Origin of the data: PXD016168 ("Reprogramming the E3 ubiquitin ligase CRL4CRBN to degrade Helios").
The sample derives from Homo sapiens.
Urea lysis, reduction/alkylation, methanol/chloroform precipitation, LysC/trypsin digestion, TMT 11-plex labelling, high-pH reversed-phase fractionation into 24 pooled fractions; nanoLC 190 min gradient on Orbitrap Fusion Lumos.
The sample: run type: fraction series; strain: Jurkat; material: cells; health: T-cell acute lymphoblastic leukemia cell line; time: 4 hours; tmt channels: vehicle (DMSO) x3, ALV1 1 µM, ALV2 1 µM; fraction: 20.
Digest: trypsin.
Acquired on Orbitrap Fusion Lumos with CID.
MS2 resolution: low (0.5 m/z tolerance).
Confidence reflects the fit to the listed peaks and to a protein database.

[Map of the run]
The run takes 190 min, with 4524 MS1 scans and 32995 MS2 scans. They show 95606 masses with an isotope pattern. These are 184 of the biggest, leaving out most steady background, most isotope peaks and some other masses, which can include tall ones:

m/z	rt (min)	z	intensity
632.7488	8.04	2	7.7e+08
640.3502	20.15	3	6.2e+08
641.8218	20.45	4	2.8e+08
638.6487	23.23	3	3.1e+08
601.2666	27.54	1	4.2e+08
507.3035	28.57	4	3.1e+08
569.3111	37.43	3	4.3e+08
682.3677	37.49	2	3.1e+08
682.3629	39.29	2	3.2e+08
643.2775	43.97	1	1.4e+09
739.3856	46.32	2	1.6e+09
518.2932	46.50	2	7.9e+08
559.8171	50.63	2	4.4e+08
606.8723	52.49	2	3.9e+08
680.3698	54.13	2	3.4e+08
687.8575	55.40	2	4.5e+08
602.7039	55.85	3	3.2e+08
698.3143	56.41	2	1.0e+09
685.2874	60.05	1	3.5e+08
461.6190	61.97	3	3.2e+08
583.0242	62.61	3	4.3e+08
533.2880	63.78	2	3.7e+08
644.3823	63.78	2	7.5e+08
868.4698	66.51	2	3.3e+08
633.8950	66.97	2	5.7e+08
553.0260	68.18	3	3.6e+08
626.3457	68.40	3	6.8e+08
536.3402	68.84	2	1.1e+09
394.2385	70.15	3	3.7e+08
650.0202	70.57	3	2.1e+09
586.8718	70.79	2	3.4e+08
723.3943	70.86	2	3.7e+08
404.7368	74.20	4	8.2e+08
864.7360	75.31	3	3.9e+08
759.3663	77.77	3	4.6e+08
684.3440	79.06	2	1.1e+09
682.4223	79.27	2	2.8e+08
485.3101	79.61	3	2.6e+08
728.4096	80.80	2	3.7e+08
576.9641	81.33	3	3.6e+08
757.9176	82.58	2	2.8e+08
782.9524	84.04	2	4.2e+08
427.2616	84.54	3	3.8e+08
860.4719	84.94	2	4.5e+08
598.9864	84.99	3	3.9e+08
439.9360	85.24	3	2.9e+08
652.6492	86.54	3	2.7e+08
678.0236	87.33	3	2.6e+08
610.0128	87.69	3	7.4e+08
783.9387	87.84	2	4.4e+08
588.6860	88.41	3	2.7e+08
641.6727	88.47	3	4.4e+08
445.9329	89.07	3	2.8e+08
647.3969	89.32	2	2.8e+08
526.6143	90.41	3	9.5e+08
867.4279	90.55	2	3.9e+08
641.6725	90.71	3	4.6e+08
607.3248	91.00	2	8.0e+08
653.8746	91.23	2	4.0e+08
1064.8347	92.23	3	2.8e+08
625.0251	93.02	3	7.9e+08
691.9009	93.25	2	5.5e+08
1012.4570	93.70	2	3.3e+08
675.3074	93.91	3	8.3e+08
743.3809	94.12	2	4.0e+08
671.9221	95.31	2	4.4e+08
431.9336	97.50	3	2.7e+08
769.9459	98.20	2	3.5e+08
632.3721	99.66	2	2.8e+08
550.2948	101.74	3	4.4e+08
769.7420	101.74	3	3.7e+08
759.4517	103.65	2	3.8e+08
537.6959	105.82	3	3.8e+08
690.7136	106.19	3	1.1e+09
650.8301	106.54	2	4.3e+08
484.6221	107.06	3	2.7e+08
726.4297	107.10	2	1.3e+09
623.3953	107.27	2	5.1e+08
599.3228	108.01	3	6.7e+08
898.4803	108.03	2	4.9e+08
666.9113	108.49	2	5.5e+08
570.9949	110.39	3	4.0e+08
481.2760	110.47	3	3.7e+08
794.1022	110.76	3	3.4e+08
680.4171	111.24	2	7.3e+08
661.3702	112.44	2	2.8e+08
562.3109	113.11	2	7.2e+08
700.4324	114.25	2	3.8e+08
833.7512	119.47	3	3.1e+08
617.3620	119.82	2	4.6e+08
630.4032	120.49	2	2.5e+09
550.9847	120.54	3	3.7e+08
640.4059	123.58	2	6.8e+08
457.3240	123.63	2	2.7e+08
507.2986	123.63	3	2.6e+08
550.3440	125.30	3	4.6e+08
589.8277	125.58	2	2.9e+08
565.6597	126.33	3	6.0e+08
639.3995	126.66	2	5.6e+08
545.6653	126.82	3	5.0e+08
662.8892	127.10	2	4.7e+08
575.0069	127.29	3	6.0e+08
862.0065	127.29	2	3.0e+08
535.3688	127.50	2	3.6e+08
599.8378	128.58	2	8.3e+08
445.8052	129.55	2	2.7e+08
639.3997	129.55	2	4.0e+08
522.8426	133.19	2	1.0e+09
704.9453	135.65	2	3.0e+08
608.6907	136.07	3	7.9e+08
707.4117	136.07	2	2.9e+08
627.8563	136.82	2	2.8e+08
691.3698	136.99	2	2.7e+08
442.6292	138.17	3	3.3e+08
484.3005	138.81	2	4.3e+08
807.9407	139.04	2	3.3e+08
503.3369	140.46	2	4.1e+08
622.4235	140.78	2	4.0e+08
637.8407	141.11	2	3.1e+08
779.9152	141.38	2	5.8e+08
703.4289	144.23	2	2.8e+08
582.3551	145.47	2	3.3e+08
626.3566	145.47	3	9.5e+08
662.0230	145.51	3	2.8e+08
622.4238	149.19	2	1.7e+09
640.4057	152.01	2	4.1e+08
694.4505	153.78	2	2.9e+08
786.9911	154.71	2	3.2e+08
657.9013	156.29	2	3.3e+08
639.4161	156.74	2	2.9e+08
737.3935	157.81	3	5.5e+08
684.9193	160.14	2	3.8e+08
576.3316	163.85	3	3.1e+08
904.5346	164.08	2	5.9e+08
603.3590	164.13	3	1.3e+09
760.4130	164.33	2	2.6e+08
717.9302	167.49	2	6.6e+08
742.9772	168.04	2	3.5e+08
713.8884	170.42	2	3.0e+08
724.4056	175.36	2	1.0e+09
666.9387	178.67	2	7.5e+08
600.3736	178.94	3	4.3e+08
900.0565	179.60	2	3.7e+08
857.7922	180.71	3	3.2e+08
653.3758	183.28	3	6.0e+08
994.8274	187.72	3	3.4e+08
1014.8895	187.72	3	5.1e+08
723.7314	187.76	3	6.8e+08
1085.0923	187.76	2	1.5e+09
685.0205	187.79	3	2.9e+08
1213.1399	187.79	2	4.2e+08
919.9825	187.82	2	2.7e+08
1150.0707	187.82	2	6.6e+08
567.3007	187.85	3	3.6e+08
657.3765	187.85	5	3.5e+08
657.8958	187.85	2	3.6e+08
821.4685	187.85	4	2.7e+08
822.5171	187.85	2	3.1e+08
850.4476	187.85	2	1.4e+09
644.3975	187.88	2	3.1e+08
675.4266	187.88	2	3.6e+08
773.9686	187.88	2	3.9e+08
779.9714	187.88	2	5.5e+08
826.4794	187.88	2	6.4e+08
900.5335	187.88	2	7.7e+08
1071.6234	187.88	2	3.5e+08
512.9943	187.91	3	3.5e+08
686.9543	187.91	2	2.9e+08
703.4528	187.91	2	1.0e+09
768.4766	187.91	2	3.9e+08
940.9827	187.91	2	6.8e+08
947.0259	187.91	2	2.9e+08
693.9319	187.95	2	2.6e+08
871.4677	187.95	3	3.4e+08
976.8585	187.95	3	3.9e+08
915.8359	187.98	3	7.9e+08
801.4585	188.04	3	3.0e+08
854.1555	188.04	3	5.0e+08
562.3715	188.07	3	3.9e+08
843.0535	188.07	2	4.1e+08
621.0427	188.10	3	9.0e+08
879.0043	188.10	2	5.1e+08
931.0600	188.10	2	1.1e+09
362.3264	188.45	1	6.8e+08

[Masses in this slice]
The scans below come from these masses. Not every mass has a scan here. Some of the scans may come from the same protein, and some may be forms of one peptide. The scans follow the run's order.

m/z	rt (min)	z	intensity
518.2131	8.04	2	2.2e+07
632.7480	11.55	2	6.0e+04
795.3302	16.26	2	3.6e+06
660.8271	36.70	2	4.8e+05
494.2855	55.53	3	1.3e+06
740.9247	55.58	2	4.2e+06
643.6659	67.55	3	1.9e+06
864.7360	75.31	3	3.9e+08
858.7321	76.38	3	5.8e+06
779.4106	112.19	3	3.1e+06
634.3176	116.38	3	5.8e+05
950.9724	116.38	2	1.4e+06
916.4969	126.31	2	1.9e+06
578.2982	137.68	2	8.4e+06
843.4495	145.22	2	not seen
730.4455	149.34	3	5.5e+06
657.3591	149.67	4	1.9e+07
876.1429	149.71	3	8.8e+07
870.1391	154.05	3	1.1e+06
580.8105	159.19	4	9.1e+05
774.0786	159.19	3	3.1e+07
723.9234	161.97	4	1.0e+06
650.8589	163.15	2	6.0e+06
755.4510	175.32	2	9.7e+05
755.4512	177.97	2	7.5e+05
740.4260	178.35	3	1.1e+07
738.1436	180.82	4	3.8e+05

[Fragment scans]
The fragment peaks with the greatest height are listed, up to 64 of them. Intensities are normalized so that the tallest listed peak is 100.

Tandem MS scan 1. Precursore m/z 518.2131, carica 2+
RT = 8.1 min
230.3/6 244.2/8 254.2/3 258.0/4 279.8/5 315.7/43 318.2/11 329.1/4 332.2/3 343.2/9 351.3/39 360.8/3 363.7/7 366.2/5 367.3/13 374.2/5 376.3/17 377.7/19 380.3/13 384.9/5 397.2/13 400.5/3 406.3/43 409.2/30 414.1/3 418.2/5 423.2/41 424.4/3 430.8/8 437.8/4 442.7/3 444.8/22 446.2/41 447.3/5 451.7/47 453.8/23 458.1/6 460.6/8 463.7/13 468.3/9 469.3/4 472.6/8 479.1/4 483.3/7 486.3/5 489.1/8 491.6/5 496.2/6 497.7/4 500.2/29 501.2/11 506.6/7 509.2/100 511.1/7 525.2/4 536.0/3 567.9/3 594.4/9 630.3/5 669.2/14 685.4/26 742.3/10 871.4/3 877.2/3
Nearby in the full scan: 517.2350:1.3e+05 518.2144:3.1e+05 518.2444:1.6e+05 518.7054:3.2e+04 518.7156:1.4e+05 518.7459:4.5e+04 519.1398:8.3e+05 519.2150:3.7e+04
Peptide: (+229.16)-HTGC(+57.02)C(+57.02)GD, 98%
From: Inorganic pyrophosphatase (PPA1, Q15181)
Ions assigned: 351.3 (y3), 367.3 (b1), 423.2 (b5^2), 451.7 (b6^2), 468.3 (b2), 509.2 (prec-18^2), 511.1 (y4), 669.2 (y6), 685.4 (b4)

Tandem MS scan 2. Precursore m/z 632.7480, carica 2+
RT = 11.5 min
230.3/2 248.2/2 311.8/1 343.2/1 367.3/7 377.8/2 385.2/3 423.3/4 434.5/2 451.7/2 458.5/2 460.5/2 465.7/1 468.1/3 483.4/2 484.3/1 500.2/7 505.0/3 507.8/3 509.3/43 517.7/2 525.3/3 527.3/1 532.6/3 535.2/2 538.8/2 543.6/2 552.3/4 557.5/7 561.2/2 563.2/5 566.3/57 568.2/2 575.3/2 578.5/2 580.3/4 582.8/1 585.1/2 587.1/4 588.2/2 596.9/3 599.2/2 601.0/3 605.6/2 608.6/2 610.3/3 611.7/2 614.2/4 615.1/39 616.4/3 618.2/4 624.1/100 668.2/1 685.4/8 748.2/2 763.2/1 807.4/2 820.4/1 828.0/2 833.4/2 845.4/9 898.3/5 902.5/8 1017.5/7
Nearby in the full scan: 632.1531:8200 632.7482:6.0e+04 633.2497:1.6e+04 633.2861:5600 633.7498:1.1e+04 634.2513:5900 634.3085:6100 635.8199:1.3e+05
Relative to scan 1, this peptide measures about 229.07 Da heavier. Shared peaks include that scan's b1 and b4. Moved by the same mass, divided by the ion's charge: scan 1's b6^2 to 566.3 (b8^2 here), y3 to 580.3 (y5 here), y6 to 898.3 (y8 here).
Peptide: (+229.16)-HTGC(+57.02)C(+57.02)GDND, 99%
From: Inorganic pyrophosphatase (PPA1, Q15181)
Ions assigned: 367.3 (b1), 509.3 (b7^2), 525.3 (b3), 563.2 (y5-17), 566.3 (b8^2), 580.3 (y5), 624.1 (prec-18^2), 685.4 (b4), 845.4 (b5), 898.3 (y8), 902.5 (b6), 1017.5 (b7)

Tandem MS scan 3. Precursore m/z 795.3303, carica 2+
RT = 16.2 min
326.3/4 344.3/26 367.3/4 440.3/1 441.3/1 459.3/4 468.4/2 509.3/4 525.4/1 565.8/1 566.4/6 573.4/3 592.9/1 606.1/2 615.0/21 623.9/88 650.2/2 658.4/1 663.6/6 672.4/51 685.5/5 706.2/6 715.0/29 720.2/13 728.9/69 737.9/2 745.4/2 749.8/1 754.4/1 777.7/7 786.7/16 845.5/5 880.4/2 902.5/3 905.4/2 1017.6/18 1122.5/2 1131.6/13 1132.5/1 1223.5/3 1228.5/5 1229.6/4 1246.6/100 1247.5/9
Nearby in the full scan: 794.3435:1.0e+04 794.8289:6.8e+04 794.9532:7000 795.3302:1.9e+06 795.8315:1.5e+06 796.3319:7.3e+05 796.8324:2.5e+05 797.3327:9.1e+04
Against scan 2, the neutral mass is about 325.16 Da heavier. Recurring here: scan 2's b1, b3, b4, b5, b6, b7, b7^2 and b8^2. Moved by the same mass: that scan's y5 to 905.4 (y8 here), y8 to 1223.5 (y11 here).
Peptide: (+229.16)-HTGC(+57.02)C(+57.02)GDNDPID, 99%
From: Inorganic pyrophosphatase (PPA1, Q15181)
Ions assigned: 326.3 (y3-18), 344.3 (y3), 367.3 (b1), 459.3 (y4), 468.4 (b2), 509.3 (b7^2), 525.4 (b3), 566.4 (b8^2), 573.4 (y5), 615.0 (b9-18^2), 623.9 (b9^2), 672.4 (b10^2), 685.5 (b4), 728.9 (b11^2), 745.4 (y7), 786.7 (prec-18^2), 845.5 (b5), 902.5 (b6), 905.4 (y8), 1017.6 (b7), 1122.5 (y10), 1131.6 (b8), 1132.5 (b8+i), 1223.5 (y11), 1228.5 (b9-18), 1246.6 (b9), 1247.5 (b9+i)

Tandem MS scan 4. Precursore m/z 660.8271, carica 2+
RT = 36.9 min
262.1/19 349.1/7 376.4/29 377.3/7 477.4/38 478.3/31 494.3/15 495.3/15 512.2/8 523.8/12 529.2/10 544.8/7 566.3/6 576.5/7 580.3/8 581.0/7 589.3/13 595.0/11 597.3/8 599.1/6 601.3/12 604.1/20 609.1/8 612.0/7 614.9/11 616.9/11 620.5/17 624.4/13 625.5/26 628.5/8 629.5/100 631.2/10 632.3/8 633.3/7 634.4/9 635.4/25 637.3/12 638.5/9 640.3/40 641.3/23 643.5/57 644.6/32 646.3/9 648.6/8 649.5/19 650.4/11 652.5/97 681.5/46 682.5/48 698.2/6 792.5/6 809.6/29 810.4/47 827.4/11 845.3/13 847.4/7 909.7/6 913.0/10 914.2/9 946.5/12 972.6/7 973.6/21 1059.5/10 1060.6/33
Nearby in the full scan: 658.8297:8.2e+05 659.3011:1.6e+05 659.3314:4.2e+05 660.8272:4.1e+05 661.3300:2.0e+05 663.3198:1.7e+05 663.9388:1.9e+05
Peptide: NM(+15.99)SYQGFTK(+229.16), 99%
From: Leucine--tRNA ligase, cytoplasmic (LARS1, Q9P2J5)
Ions assigned: 262.1 (b2), 349.1 (b3), 376.4 (y1), 377.3 (y1+i), 477.4 (y2), 494.3 (b4-18), 495.3 (b4-17), 512.2 (b4), 604.1 (y8^2), 624.4 (y3), 640.3 (b5), 681.5 (y4), 792.5 (y5-17), 809.6 (y5), 827.4 (b7-17), 972.6 (y6), 1059.5 (y7)

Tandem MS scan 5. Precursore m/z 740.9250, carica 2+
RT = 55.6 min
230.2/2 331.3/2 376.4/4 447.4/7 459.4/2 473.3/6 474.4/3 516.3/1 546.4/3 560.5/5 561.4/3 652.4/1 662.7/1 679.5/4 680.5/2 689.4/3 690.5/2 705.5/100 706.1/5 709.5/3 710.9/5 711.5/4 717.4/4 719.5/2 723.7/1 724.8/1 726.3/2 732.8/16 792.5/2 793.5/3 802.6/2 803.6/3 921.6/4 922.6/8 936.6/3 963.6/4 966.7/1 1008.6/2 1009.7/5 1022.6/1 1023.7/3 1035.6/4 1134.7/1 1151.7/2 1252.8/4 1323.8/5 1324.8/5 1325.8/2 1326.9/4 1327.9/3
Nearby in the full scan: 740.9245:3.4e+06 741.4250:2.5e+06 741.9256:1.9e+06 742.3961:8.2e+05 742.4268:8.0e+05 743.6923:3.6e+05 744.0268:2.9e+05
Peptide: (+229.16)-TQGYLESPK(+229.16), 99%
From: Cyclic AMP-dependent transcription factor ATF-7 (ATF7, P17544)
Ions assigned: 331.3 (b1), 376.4 (y1), 459.4 (b2), 473.3 (y2), 560.5 (y3), 679.5 (b4), 689.4 (y4), 732.8 (prec-17^2), 792.5 (b5), 802.6 (y5), 921.6 (b6), 1008.6 (b7)

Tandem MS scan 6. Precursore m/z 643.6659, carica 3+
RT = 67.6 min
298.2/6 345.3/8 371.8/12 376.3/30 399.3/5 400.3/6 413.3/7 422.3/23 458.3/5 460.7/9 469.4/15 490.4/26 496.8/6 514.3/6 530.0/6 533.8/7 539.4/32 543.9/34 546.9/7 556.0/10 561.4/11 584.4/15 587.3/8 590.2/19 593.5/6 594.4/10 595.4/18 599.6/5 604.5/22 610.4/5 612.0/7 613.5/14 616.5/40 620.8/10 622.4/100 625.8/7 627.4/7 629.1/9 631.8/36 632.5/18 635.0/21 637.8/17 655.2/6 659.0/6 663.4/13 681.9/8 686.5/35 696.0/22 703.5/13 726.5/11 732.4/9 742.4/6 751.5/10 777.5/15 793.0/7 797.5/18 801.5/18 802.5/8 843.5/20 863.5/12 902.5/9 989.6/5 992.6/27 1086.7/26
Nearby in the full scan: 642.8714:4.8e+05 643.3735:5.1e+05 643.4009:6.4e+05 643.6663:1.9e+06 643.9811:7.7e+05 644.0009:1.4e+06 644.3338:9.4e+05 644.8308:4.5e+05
Peptide: (+229.16)-DIHM(+15.99)TPSTDFYK(+229.16), 99%
From: Protein transport protein Sec24A (SEC24A, O95486)
Ions assigned: 298.2 (b3^2), 345.3 (b1), 371.8 (b4^2), 376.3 (y1), 422.3 (b5^2), 458.3 (b2), 514.3 (b7^2), 539.4 (y2), 543.9 (y7^2), 556.0 (b8-18^2), 594.4 (y8^2), 595.4 (b3), 613.5 (b9-18^2), 622.4 (b9^2), 637.8 (prec-18^3), 659.0 (y9-18^2), 686.5 (y3), 696.0 (b10^2), 742.4 (b4), 777.5 (b11^2), 793.0 (y11^2), 801.5 (y4), 802.5 (y4+i), 843.5 (b5), 902.5 (y5), 989.6 (y6), 1086.7 (y7)

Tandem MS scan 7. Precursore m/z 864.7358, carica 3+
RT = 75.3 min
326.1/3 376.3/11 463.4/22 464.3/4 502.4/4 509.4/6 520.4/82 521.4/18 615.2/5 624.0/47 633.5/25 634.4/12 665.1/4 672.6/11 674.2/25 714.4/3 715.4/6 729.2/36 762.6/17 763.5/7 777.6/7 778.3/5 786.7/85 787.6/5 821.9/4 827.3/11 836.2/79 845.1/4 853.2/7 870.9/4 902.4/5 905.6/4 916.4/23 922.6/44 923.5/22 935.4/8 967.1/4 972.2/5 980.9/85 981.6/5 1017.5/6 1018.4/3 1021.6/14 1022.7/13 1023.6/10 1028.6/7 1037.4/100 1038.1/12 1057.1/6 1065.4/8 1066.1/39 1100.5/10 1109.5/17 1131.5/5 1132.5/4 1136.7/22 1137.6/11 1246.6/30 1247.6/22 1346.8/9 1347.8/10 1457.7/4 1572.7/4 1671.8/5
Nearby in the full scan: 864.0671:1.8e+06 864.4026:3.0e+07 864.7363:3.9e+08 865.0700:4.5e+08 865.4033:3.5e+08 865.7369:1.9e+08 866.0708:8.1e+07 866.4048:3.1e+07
Compared with scan 3, the neutral mass is about 1002.54 Da heavier. Recurring here: scan 3's b6, b7, b7^2, b8, b9, b9^2, b10^2 and b11^2. Shifted by that mass: that scan's y3 to 1346.8 (y10 here).
Peptide: (+229.16)-HTGC(+57.02)C(+57.02)GDNDPIDVC(+57.02)EIGSK(+229.16), 99%
From: Inorganic pyrophosphatase (PPA1, Q15181)
Ions assigned: 376.3 (y1), 463.4 (y2), 464.3 (y2+i), 509.4 (b7^2), 520.4 (y3), 521.4 (y3+i), 624.0 (b9^2), 633.5 (y4), 634.4 (y4+i), 665.1 (y10-18^2), 672.6 (b10^2), 674.2 (y10^2), 729.2 (b11^2), 762.6 (y5), 763.5 (y5+i), 777.6 (b12-18^2), 786.7 (b12^2), 836.2 (b13^2), 902.4 (b6), 905.6 (y6-17), 922.6 (y6), 923.5 (y6+i), 980.9 (b15^2), 1017.5 (b7), 1018.4 (b7+i), 1021.6 (y7), 1037.4 (b16^2), 1065.4 (b17^2), 1131.5 (b8), 1132.5 (b8+i), 1136.7 (y8), 1137.6 (y8+i), 1246.6 (b9), 1247.6 (b9+i), 1346.8 (y10)

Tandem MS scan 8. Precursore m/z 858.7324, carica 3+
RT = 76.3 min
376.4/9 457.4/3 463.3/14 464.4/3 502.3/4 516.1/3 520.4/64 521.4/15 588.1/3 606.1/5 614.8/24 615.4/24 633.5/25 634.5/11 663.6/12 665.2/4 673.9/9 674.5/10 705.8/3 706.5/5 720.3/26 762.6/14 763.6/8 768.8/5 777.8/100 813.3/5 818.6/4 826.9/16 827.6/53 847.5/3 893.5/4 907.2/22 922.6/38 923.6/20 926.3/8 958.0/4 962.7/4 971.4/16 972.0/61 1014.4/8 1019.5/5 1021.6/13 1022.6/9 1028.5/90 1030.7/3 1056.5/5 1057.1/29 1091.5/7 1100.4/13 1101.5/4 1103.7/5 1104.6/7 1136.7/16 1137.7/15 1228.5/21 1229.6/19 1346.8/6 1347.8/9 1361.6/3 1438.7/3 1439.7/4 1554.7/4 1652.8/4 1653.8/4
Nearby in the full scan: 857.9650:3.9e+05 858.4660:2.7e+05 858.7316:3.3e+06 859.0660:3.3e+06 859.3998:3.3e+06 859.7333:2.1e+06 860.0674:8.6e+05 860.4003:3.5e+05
Peptide: (+229.16)-HT(-18.01)GC(+57.02)C(+57.02)GDNDPIDVC(+57.02)EIGSK(+229.16), 30%; or (+229.16)-HTGC(+57.02)C(+57.02)GD(-18.01)NDPIDVC(+57.02)EIGSK(+229.16), 30%; or (+229.16)-HTGC(+57.02)C(+57.02)GDND(-18.01)PIDVC(+57.02)EIGSK(+229.16), 30%; or something unlisted, 10%
Localization is not certain.
From: Inorganic pyrophosphatase (PPA1, Q15181)
Ions assigned under the best match: 376.4 (y1), 463.3 (y2), 464.4 (y2+i), 520.4 (y3), 521.4 (y3+i), 614.8 (b9^2), 633.5 (y4), 634.5 (y4+i), 663.6 (b10^2), 673.9 (y10^2), 720.3 (b11^2), 762.6 (y5), 763.6 (y5+i), 777.8 (b12^2), 826.9 (b13^2), 907.2 (b14^2), 922.6 (y6), 923.6 (y6+i), 971.4 (b15^2 or a7), 1021.6 (y7), 1022.6 (y7+i), 1056.5 (b17^2), 1100.4 (b18^2), 1104.6 (y18^2), 1136.7 (y8), 1228.5 (b9), 1229.6 (b9+i), 1346.8 (y10), 1438.7 (b11), 1652.8 (b13), 1653.8 (b13+i)

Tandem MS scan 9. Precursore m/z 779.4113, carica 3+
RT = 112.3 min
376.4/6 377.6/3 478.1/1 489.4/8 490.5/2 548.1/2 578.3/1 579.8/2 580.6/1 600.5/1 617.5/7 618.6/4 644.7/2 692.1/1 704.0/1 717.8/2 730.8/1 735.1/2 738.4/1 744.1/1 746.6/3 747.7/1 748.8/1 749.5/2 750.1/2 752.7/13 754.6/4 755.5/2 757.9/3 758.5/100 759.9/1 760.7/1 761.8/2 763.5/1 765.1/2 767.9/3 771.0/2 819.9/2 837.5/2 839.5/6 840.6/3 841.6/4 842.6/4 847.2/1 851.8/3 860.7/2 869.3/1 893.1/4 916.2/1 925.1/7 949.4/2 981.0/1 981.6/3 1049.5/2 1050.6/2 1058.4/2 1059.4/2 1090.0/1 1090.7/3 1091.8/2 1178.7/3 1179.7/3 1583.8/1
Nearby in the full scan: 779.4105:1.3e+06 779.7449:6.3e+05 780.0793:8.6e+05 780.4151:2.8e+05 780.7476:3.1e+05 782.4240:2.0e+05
Peptide: (+229.16)-SFNC(+57.02)TPIEGM(+15.99)LSHQLK(+229.16), 99%
From: Proliferation-associated protein 2G4 (PA2G4, Q9UQ80)
Ions assigned: 376.4 (y1), 489.4 (y2), 490.5 (y2+i), 617.5 (y3), 749.5 (y11^2), 754.6 (y4), 755.5 (y4+i), 839.5 (b5), 840.6 (b5+i), 841.6 (y5), 860.7 (b13^2), 1178.7 (b8)

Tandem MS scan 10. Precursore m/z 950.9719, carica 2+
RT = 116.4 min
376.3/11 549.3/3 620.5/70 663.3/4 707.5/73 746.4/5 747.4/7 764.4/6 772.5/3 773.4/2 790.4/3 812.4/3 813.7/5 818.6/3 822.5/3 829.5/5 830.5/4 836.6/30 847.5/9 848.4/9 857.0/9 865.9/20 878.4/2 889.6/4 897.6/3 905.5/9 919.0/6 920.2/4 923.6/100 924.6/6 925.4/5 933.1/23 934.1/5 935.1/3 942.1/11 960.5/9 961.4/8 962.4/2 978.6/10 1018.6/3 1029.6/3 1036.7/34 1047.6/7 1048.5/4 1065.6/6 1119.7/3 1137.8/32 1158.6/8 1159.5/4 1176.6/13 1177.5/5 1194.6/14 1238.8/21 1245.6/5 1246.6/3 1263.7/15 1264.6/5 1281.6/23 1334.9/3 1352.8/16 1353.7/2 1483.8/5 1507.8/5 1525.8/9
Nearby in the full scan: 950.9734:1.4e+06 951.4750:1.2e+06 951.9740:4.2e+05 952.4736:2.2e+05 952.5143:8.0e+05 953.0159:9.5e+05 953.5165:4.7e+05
Peptide: GISC(+57.02)MNTTLSESPFK(+229.16), 99%
From: Inorganic pyrophosphatase (PPA1, Q15181)
Ions assigned: 376.3 (y1), 549.3 (b5), 620.5 (y3), 663.3 (b6), 707.5 (y4), 746.4 (b7-18), 747.4 (b7-17), 764.4 (b7), 818.6 (y5-18), 822.5 (y12^2), 836.6 (y5), 847.5 (b8-18), 848.4 (b8-17), 857.0 (y13-18^2), 865.9 (y13^2), 905.5 (y6-18), 923.6 (y6), 924.6 (y6+i), 942.1 (prec-18^2), 960.5 (b9-18), 978.6 (b9), 1018.6 (y7-18), 1036.7 (y7), 1047.6 (b10-18), 1065.6 (b10), 1119.7 (y8-18), 1137.8 (y8), 1176.6 (b11-18), 1194.6 (b11), 1238.8 (y9), 1263.7 (b12-18), 1281.6 (b12), 1334.9 (y10-18), 1352.8 (y10), 1353.7 (y10+i), 1483.8 (y11), 1507.8 (b14-18), 1525.8 (b14)

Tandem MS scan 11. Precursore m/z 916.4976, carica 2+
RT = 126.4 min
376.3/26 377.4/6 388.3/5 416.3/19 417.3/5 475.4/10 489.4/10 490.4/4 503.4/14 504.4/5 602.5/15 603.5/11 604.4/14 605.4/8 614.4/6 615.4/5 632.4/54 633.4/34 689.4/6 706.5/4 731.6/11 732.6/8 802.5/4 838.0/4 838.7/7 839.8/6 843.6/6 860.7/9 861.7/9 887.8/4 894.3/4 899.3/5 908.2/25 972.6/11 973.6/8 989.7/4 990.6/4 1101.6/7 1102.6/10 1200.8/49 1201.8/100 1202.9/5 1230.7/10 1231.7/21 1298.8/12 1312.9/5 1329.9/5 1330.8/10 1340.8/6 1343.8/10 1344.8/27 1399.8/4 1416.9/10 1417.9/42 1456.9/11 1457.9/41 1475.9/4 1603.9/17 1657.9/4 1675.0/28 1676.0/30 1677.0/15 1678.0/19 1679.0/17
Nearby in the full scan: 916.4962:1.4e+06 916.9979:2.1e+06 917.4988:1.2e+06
Peptide: (+229.16)-WSEPNEEELIK(+229.16), 99%
From: Flap endonuclease 1 (FEN1, P39748)
Ions assigned: 376.3 (y1), 377.4 (y1+i), 388.3 (a1), 416.3 (b1), 417.3 (b1+i), 475.4 (a2), 489.4 (y2), 490.4 (y2+i), 503.4 (b2), 504.4 (b2+i), 602.5 (y3), 604.4 (a3), 614.4 (b3-18), 632.4 (b3), 731.6 (y4), 860.7 (y5), 972.6 (b6), 973.6 (b6+i), 989.7 (y6), 1101.6 (b7), 1200.8 (y8), 1230.7 (b8), 1312.9 (y9-17), 1329.9 (y9), 1343.8 (b9), 1399.8 (y10-17), 1416.9 (y10), 1456.9 (b10)

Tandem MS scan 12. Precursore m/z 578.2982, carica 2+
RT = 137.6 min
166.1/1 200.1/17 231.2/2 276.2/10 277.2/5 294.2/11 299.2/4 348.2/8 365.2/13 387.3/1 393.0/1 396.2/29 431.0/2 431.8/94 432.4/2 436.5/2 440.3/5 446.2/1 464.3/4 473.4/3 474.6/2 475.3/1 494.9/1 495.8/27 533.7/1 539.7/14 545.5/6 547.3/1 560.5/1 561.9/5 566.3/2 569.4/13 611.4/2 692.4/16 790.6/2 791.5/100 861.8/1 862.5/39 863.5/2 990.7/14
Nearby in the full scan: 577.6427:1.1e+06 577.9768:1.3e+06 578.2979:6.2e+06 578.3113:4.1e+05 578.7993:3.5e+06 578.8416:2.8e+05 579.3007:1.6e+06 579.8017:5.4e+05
Peptide: (+229.16)-EGEFVAQF, 99%
From: Proliferation-associated protein 2G4 (PA2G4, Q9UQ80)
Ions assigned: 166.1 (y1), 276.2 (y2-18), 294.2 (y2), 348.2 (y3-17), 365.2 (y3), 464.3 (y4), 545.5 (b3), 569.4 (prec-18^2), 692.4 (b4), 791.5 (b5), 862.5 (b6), 863.5 (b6+i), 990.7 (b7)

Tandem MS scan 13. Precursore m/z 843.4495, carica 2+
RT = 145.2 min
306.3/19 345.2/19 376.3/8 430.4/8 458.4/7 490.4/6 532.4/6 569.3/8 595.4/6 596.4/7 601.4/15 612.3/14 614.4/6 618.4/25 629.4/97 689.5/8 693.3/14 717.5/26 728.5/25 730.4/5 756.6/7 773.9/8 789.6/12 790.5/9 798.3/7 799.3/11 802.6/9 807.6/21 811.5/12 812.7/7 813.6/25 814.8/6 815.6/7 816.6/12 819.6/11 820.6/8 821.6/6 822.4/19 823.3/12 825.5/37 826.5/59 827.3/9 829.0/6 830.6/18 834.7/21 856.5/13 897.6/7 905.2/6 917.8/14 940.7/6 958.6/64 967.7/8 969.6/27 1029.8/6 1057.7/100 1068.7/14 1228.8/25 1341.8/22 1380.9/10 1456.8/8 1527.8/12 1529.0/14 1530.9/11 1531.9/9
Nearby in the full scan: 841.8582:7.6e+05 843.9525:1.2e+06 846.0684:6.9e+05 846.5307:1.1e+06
Peptide: (+229.16)-DIC(+57.02)VIQVPPEMR, 99%
From: Mitochondrial assembly of ribosomal large subunit protein 1 (MALSU1, Q96EH3)
Ions assigned: 306.3 (y2), 345.2 (b1), 430.4 (a2), 458.4 (b2), 532.4 (y4), 601.4 (b3-17), 612.3 (y5-17), 618.4 (b3), 629.4 (y5), 689.5 (a4), 717.5 (b4), 728.5 (y6), 802.6 (a5), 830.6 (b5), 834.7 (prec-18^2), 856.5 (y7), 940.7 (b6-18), 958.6 (b6), 969.6 (y8), 1029.8 (a7), 1057.7 (b7), 1068.7 (y9), 1228.8 (y10), 1341.8 (y11), 1380.9 (b10)

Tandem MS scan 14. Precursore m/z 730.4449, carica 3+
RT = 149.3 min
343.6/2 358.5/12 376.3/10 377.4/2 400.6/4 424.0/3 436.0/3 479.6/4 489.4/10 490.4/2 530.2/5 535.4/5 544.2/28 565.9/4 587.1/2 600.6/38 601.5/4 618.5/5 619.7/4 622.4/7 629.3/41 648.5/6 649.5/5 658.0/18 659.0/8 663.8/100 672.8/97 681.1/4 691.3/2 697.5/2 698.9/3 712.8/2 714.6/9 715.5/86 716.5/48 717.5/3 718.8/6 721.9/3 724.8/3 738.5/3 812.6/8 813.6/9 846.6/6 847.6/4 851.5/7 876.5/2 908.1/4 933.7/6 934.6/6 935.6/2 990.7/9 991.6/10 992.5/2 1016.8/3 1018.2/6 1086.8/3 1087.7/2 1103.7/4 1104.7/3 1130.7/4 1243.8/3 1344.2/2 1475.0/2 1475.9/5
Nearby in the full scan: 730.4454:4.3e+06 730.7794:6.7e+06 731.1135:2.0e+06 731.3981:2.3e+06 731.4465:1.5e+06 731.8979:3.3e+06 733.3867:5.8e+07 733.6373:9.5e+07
Peptide: (+229.16)-K(+229.16)VIASELGSMPELK(+229.16), 99%
From: Leucine--tRNA ligase, cytoplasmic (LARS1, Q9P2J5)
Ions assigned: 358.5 (y4^2), 376.3 (y1), 377.4 (y1+i), 400.6 (b3^2), 424.0 (y5^2), 436.0 (b4^2), 489.4 (y2), 490.4 (y2+i), 544.2 (b6^2), 600.6 (b7^2), 618.5 (y3), 629.3 (b8^2), 672.8 (b9^2), 715.5 (y4), 716.5 (y4+i), 846.6 (y5), 847.6 (y5+i), 933.7 (y6), 990.7 (y7), 1086.8 (b6), 1087.7 (b6+i), 1103.7 (y8), 1104.7 (y8+i), 1475.0 (b10)

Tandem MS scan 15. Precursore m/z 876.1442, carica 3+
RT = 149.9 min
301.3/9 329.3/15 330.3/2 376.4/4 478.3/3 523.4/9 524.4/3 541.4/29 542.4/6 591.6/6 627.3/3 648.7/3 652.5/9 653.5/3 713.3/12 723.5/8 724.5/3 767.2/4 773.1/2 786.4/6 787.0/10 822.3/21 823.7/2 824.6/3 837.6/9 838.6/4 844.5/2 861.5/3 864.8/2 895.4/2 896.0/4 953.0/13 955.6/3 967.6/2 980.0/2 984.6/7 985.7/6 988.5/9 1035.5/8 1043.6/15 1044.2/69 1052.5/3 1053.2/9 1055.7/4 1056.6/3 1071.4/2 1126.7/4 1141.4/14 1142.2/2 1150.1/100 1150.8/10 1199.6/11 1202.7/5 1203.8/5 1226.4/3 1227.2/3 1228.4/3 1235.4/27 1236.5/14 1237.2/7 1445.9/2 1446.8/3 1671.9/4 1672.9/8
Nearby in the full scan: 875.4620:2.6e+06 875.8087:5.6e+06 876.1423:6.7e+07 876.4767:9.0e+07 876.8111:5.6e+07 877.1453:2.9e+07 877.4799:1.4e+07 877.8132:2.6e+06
Peptide: (+229.16)-VPDGK(+229.16)PENEFAFNAEFK(+229.16), 99%
From: Inorganic pyrophosphatase (PPA1, Q15181)
Ions assigned: 301.3 (a1), 329.3 (b1), 376.4 (y1), 478.3 (b5^2), 523.4 (y2), 524.4 (y2+i), 541.4 (b3), 542.4 (b3+i), 591.6 (b7^2), 648.7 (b8^2), 652.5 (y3), 653.5 (y3+i), 713.3 (b9^2), 786.4 (b10^2), 822.3 (b11^2), 837.6 (y5), 838.6 (y5+i), 953.0 (b13^2), 955.6 (b5), 984.6 (y6), 988.5 (b14^2), 1043.6 (y14^2 or b15-18^2), 1055.7 (y7), 1056.6 (y7+i), 1202.7 (y8), 1203.8 (y8+i), 1445.9 (y10), 1671.9 (y12)

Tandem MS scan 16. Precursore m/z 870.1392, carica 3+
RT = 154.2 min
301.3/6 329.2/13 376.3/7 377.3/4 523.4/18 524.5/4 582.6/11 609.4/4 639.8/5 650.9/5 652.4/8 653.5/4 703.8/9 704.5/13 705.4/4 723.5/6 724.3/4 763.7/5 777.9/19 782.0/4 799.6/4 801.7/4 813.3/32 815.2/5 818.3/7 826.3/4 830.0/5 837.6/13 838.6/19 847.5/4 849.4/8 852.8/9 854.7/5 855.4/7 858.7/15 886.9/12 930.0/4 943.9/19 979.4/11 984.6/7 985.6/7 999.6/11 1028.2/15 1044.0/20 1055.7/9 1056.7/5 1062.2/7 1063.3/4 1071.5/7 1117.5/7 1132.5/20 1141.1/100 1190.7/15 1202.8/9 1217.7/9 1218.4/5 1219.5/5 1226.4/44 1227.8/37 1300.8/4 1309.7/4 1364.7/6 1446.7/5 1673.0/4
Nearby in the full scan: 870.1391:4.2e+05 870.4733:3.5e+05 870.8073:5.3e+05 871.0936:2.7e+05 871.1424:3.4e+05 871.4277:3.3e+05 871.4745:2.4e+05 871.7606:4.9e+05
Against scan 15, the neutral mass is about 18.02 Da lighter. Recurring here: that scan's b1, y1, y3, y5, y6, y7 and y8. Shifted by that mass, divided by the ion's charge: scan 15's b7^2 to 582.6, b9^2 to 703.8, b11^2 to 813.3, b13^2 to 943.9, b14^2 to 979.4.
Peptide: (+229.16)-VPD(-18.01)GK(+229.16)PENEFAFNAEFK(+229.16), 55%; or (+229.16)-VPDGK(+229.16)PE(-18.01)NEFAFNAEFK(+229.16), 25%; or (+229.16)-VPDGK(+229.16)PENE(-18.01)FAFNAEFK(+229.16), 5%; or something unlisted, 15%
Localization is not certain.
From: Inorganic pyrophosphatase (PPA1, Q15181)
Ions assigned under the best match: 301.3 (a1), 329.2 (b1), 376.3 (y1), 523.4 (y2 or b3), 582.6 (b7^2), 652.4 (y3), 653.5 (y3+i), 703.8 (b9^2), 777.9 (b10^2), 813.3 (b11^2), 837.6 (y5), 886.9 (b12^2), 943.9 (b13^2), 979.4 (b14^2), 984.6 (y6), 1044.0 (y14^2 or b15^2), 1055.7 (y7), 1056.7 (y7+i), 1202.8 (y8)

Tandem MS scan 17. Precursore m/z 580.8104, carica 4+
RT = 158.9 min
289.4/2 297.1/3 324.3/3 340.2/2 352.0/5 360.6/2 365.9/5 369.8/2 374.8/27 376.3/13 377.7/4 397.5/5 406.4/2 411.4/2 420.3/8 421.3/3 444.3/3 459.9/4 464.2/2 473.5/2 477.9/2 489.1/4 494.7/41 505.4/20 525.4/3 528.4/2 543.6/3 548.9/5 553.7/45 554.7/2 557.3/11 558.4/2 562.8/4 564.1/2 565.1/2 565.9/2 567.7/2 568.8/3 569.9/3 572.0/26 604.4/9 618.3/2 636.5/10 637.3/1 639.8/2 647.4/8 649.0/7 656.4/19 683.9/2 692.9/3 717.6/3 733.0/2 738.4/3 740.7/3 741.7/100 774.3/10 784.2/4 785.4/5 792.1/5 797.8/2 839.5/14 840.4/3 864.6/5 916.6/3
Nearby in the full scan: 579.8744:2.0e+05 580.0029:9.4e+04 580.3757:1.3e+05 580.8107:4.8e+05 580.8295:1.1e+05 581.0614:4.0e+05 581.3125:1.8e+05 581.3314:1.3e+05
Compared with scan 9, this peptide measures about 16.00 Da lighter. The peaks in common include that scan's b5 and y1. Shifted by that mass, divided by the ion's charge: that scan's y11^2 to 741.7.
Peptide: (+229.16)-SFNC(+57.02)TPIEGMLSHQLK(+229.16), 99%
From: Proliferation-associated protein 2G4 (PA2G4, Q9UQ80)
Ions assigned: 376.3 (y1), 494.7 (y11^3), 572.0 (y8^2), 636.5 (y9^2), 692.9 (y10^2), 738.4 (b4), 741.7 (y11^2), 792.1 (y12^2), 839.5 (b5), 840.4 (b5+i), 916.6 (b14^2)

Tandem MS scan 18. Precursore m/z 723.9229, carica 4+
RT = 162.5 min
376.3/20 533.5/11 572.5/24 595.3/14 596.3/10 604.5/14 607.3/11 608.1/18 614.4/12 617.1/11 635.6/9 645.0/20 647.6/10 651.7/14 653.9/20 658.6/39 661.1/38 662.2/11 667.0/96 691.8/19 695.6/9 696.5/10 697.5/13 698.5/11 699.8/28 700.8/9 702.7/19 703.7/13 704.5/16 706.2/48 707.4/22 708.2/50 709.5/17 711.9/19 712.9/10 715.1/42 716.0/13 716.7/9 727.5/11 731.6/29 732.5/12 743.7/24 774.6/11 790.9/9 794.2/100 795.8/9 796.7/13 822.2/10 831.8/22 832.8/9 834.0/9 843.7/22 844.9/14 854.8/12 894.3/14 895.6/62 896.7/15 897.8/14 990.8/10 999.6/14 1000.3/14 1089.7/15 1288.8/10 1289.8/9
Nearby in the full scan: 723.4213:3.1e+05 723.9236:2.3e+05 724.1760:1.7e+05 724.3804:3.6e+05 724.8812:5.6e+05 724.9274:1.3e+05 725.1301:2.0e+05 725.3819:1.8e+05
Peptide: (+229.16)-AEPSLPAPNTVTAVTAAHILHPVK(+229.16), 99%
From: Serine/threonine-protein kinase LATS2 (LATS2, Q9NRM7)
Ions assigned: 376.3 (y1), 572.5 (y3), 614.4 (b4), 658.6 (y10^2), 667.0 (y17^3), 695.6 (b12-18^2), 704.5 (b12^2), 708.2 (y11^2), 709.5 (y4), 727.5 (b5), 743.7 (y12^2), 794.2 (y13^2), 843.7 (y14^2), 894.3 (y15^2), 895.6 (b7), 896.7 (b7+i), 999.6 (y17^2), 1288.8 (b11-18), 1289.8 (b11-18+i)

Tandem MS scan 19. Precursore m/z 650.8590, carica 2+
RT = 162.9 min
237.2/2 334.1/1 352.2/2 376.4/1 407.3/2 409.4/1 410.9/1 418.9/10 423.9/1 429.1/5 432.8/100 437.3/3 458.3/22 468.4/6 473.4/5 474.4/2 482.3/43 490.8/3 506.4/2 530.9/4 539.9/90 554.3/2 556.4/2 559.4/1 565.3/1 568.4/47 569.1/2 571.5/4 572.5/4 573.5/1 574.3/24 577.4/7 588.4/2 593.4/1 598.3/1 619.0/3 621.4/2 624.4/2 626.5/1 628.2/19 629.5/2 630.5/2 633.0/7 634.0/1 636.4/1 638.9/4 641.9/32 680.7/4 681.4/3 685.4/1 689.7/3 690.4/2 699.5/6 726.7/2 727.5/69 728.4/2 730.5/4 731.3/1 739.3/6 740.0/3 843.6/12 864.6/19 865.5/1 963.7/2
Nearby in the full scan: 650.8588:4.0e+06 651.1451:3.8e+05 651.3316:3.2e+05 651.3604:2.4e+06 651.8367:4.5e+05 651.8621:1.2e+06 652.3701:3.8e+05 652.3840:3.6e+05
Peptide: (+229.16)-IDLGVHVDGF, 99%
From: Proliferation-associated protein 2G4 (PA2G4, Q9UQ80)
Ions assigned: 432.8 (b6^2), 437.3 (y4), 458.3 (b2), 482.3 (b7^2), 539.9 (b8^2), 568.4 (b9^2), 571.5 (b3), 574.3 (y5), 641.9 (prec-18^2), 699.5 (a5), 727.5 (b5), 728.4 (b5+i), 730.5 (y7), 731.3 (y7+i), 843.6 (y8), 864.6 (b6), 865.5 (b6+i), 963.7 (b7)

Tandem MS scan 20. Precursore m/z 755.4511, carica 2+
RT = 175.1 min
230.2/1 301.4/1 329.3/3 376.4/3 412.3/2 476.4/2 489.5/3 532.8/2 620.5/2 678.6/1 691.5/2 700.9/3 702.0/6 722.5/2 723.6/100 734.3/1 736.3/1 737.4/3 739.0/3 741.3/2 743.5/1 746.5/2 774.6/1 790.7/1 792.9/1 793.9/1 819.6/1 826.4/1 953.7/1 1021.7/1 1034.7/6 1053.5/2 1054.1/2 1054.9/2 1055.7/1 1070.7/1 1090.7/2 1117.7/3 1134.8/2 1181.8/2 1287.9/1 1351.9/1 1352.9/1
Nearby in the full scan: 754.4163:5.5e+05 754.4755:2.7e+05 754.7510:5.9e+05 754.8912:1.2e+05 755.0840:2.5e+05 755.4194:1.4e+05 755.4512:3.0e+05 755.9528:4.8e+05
Peptide: (+229.16)-VM(+15.99)PFVAMIK(+229.16), 99%
From: Leucine--tRNA ligase, cytoplasmic (LARS1, Q9P2J5)
Ions assigned: 301.4 (a1), 329.3 (b1), 376.4 (y1), 476.4 (b2), 489.5 (y2), 620.5 (y3), 691.5 (y4), 746.5 (prec-18^2), 819.6 (b5), 1021.7 (b7), 1034.7 (y7), 1117.7 (b8-17), 1181.8 (y8)

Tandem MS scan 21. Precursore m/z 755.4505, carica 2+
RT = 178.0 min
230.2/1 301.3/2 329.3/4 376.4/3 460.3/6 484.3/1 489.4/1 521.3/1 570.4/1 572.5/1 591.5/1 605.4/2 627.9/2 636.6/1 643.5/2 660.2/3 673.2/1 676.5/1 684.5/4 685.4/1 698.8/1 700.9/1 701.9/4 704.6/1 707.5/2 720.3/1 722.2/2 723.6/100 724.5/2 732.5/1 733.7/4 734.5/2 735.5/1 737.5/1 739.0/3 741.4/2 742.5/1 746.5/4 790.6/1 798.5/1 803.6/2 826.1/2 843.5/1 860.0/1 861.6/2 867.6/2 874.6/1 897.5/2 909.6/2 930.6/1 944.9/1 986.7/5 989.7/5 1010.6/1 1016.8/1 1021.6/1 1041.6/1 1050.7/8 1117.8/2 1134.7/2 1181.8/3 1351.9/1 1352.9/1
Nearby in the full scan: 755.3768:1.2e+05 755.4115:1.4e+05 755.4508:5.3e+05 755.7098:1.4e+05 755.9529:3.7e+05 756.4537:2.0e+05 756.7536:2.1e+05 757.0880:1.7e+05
Same precursor as scan 20, but 3 min later. A modification may sit on another residue here, which would move the fragments between the two sites. Shared peaks include that scan's b1, y1 and y8.
Peptide: (+229.16)-VMPFVAM(+15.99)IK(+229.16), 90%
From: Leucine--tRNA ligase, cytoplasmic (LARS1, Q9P2J5)
Ions assigned: 329.3 (b1), 376.4 (y1), 460.3 (b2), 746.5 (prec-18^2), 1050.7 (y7), 1181.8 (y8)

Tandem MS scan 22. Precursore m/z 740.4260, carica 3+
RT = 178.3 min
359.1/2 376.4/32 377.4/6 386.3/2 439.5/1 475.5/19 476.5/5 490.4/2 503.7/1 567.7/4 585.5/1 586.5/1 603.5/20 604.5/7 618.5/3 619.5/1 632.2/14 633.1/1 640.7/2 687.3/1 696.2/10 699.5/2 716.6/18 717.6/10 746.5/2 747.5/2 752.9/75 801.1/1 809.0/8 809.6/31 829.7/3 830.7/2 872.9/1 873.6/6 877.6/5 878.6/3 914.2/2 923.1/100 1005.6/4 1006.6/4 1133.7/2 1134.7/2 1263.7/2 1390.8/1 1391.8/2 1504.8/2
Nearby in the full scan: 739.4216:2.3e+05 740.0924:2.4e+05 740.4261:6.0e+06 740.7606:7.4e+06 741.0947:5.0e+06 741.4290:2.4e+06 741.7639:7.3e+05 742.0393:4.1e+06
Peptide: (+229.16)-FLQQMQQEQIIQVK(+229.16), 99%
From: Eukaryotic translation initiation factor 2D (EIF2D, P41214)
Ions assigned: 376.4 (y1), 377.4 (b1), 475.5 (y2), 476.5 (y2+i), 490.4 (b2), 567.7 (b7^2), 603.5 (y3), 604.5 (y3+i), 618.5 (b3), 619.5 (b3+i), 632.2 (b8^2), 696.2 (b9^2), 716.6 (y4), 717.6 (y4+i), 746.5 (b4), 809.0 (b11^2), 829.7 (y5), 830.7 (y5+i), 877.6 (b5), 878.6 (b5+i), 1005.6 (b6), 1133.7 (b7), 1390.8 (b9)

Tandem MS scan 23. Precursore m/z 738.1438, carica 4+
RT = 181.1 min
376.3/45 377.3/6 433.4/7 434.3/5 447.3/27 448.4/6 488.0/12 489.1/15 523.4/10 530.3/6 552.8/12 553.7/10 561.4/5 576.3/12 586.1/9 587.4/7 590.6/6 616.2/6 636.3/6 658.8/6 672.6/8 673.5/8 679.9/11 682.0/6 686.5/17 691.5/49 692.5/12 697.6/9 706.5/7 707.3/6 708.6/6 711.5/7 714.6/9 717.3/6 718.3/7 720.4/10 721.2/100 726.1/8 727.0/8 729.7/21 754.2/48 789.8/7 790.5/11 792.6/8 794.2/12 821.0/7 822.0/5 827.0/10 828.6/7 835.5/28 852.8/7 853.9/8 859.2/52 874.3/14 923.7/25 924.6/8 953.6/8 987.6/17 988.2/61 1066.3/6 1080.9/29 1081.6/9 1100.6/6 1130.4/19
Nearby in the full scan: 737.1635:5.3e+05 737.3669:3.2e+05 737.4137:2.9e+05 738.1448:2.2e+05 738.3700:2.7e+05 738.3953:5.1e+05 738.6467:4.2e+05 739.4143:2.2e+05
Peptide: (+229.16)-LQLDLHEPPVSQC(+57.02)VQWVDEAK(+229.16), 99%
From: Lysine-specific demethylase 9 (RSBN1, Q5VWQ0)
Ions assigned: 376.3 (y1), 377.3 (y1+i), 447.3 (y2), 448.4 (y2+i), 552.8 (y7^2), 576.3 (y3), 686.5 (b10^2), 691.5 (y4), 692.5 (y4+i), 721.2 (b11-18^2), 790.5 (y5), 794.2 (b12^2), 874.3 (b13^2), 923.7 (b14^2), 987.6 (b15^2), 1080.9 (b16^2), 1130.4 (b17^2)

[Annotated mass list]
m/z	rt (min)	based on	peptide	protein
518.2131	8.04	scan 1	(+229.16)-HTGC(+57.02)C(+57.02)GD	PPA1
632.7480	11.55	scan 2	(+229.16)-HTGC(+57.02)C(+57.02)GDND	PPA1
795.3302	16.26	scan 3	(+229.16)-HTGC(+57.02)C(+57.02)GDNDPID	PPA1
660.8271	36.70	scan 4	NM(+15.99)SYQGFTK(+229.16)	LARS1
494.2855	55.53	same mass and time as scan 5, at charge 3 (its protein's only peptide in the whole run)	(+229.16)-TQGYLESPK(+229.16)	ATF7 (rests on one peptide)
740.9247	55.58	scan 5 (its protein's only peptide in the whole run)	(+229.16)-TQGYLESPK(+229.16)	ATF7 (rests on one peptide)
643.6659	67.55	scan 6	(+229.16)-DIHM(+15.99)TPSTDFYK(+229.16)	SEC24A
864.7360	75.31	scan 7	(+229.16)-HTGC(+57.02)C(+57.02)GDNDPIDVC(+57.02)EIGSK(+229.16)	PPA1
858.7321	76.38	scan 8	(+229.16)-HT(-18.01)GC(+57.02)C(+57.02)GDNDPIDVC(+57.02)EIGSK(+229.16) (site uncertain)	PPA1
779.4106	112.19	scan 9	(+229.16)-SFNC(+57.02)TPIEGM(+15.99)LSHQLK(+229.16)	PA2G4
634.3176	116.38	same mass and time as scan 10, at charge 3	GISC(+57.02)MNTTLSESPFK(+229.16)	PPA1
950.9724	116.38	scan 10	GISC(+57.02)MNTTLSESPFK(+229.16)	PPA1
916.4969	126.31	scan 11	(+229.16)-WSEPNEEELIK(+229.16)	FEN1
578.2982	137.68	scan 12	(+229.16)-EGEFVAQF	PA2G4
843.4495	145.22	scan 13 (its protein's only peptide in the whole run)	(+229.16)-DIC(+57.02)VIQVPPEMR	MALSU1 (rests on one peptide)
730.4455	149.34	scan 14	(+229.16)-K(+229.16)VIASELGSMPELK(+229.16)	LARS1
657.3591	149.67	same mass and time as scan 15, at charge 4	(+229.16)-VPDGK(+229.16)PENEFAFNAEFK(+229.16)	PPA1
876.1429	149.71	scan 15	(+229.16)-VPDGK(+229.16)PENEFAFNAEFK(+229.16)	PPA1
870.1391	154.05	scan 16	(+229.16)-VPD(-18.01)GK(+229.16)PENEFAFNAEFK(+229.16) (site uncertain)	PPA1
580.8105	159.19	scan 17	(+229.16)-SFNC(+57.02)TPIEGMLSHQLK(+229.16)	PA2G4
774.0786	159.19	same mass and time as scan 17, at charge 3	(+229.16)-SFNC(+57.02)TPIEGMLSHQLK(+229.16)	PA2G4
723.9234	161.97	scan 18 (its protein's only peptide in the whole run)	(+229.16)-AEPSLPAPNTVTAVTAAHILHPVK(+229.16)	LATS2 (rests on one peptide)
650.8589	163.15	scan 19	(+229.16)-IDLGVHVDGF	PA2G4
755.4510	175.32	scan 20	(+229.16)-VM(+15.99)PFVAMIK(+229.16)	LARS1
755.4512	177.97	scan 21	(+229.16)-VMPFVAM(+15.99)IK(+229.16)	LARS1
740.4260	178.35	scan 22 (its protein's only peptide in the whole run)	(+229.16)-FLQQMQQEQIIQVK(+229.16)	EIF2D (rests on one peptide)
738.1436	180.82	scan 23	(+229.16)-LQLDLHEPPVSQC(+57.02)VQWVDEAK(+229.16)	RSBN1

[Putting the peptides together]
- Scans 1, 2, 3, 7, 8, 10, 15 and 16: 6 peptides of Inorganic pyrophosphatase (PPA1, Q15181). These scans cover residues 110-128, 195-211 and 239-253 of its 289 residues.
- Scans 4, 14, 20 and 21: 3 peptides of Leucine--tRNA ligase, cytoplasmic (LARS1, Q9P2J5). These scans cover residues 333-341, 970-983 and 989-997 of its 1176 residues.
- Scans 9, 12, 17 and 19: 3 peptides of Proliferation-associated protein 2G4 (PA2G4, Q9UQ80). These scans cover residues 108-117, 176-191 and 312-319 of its 394 residues.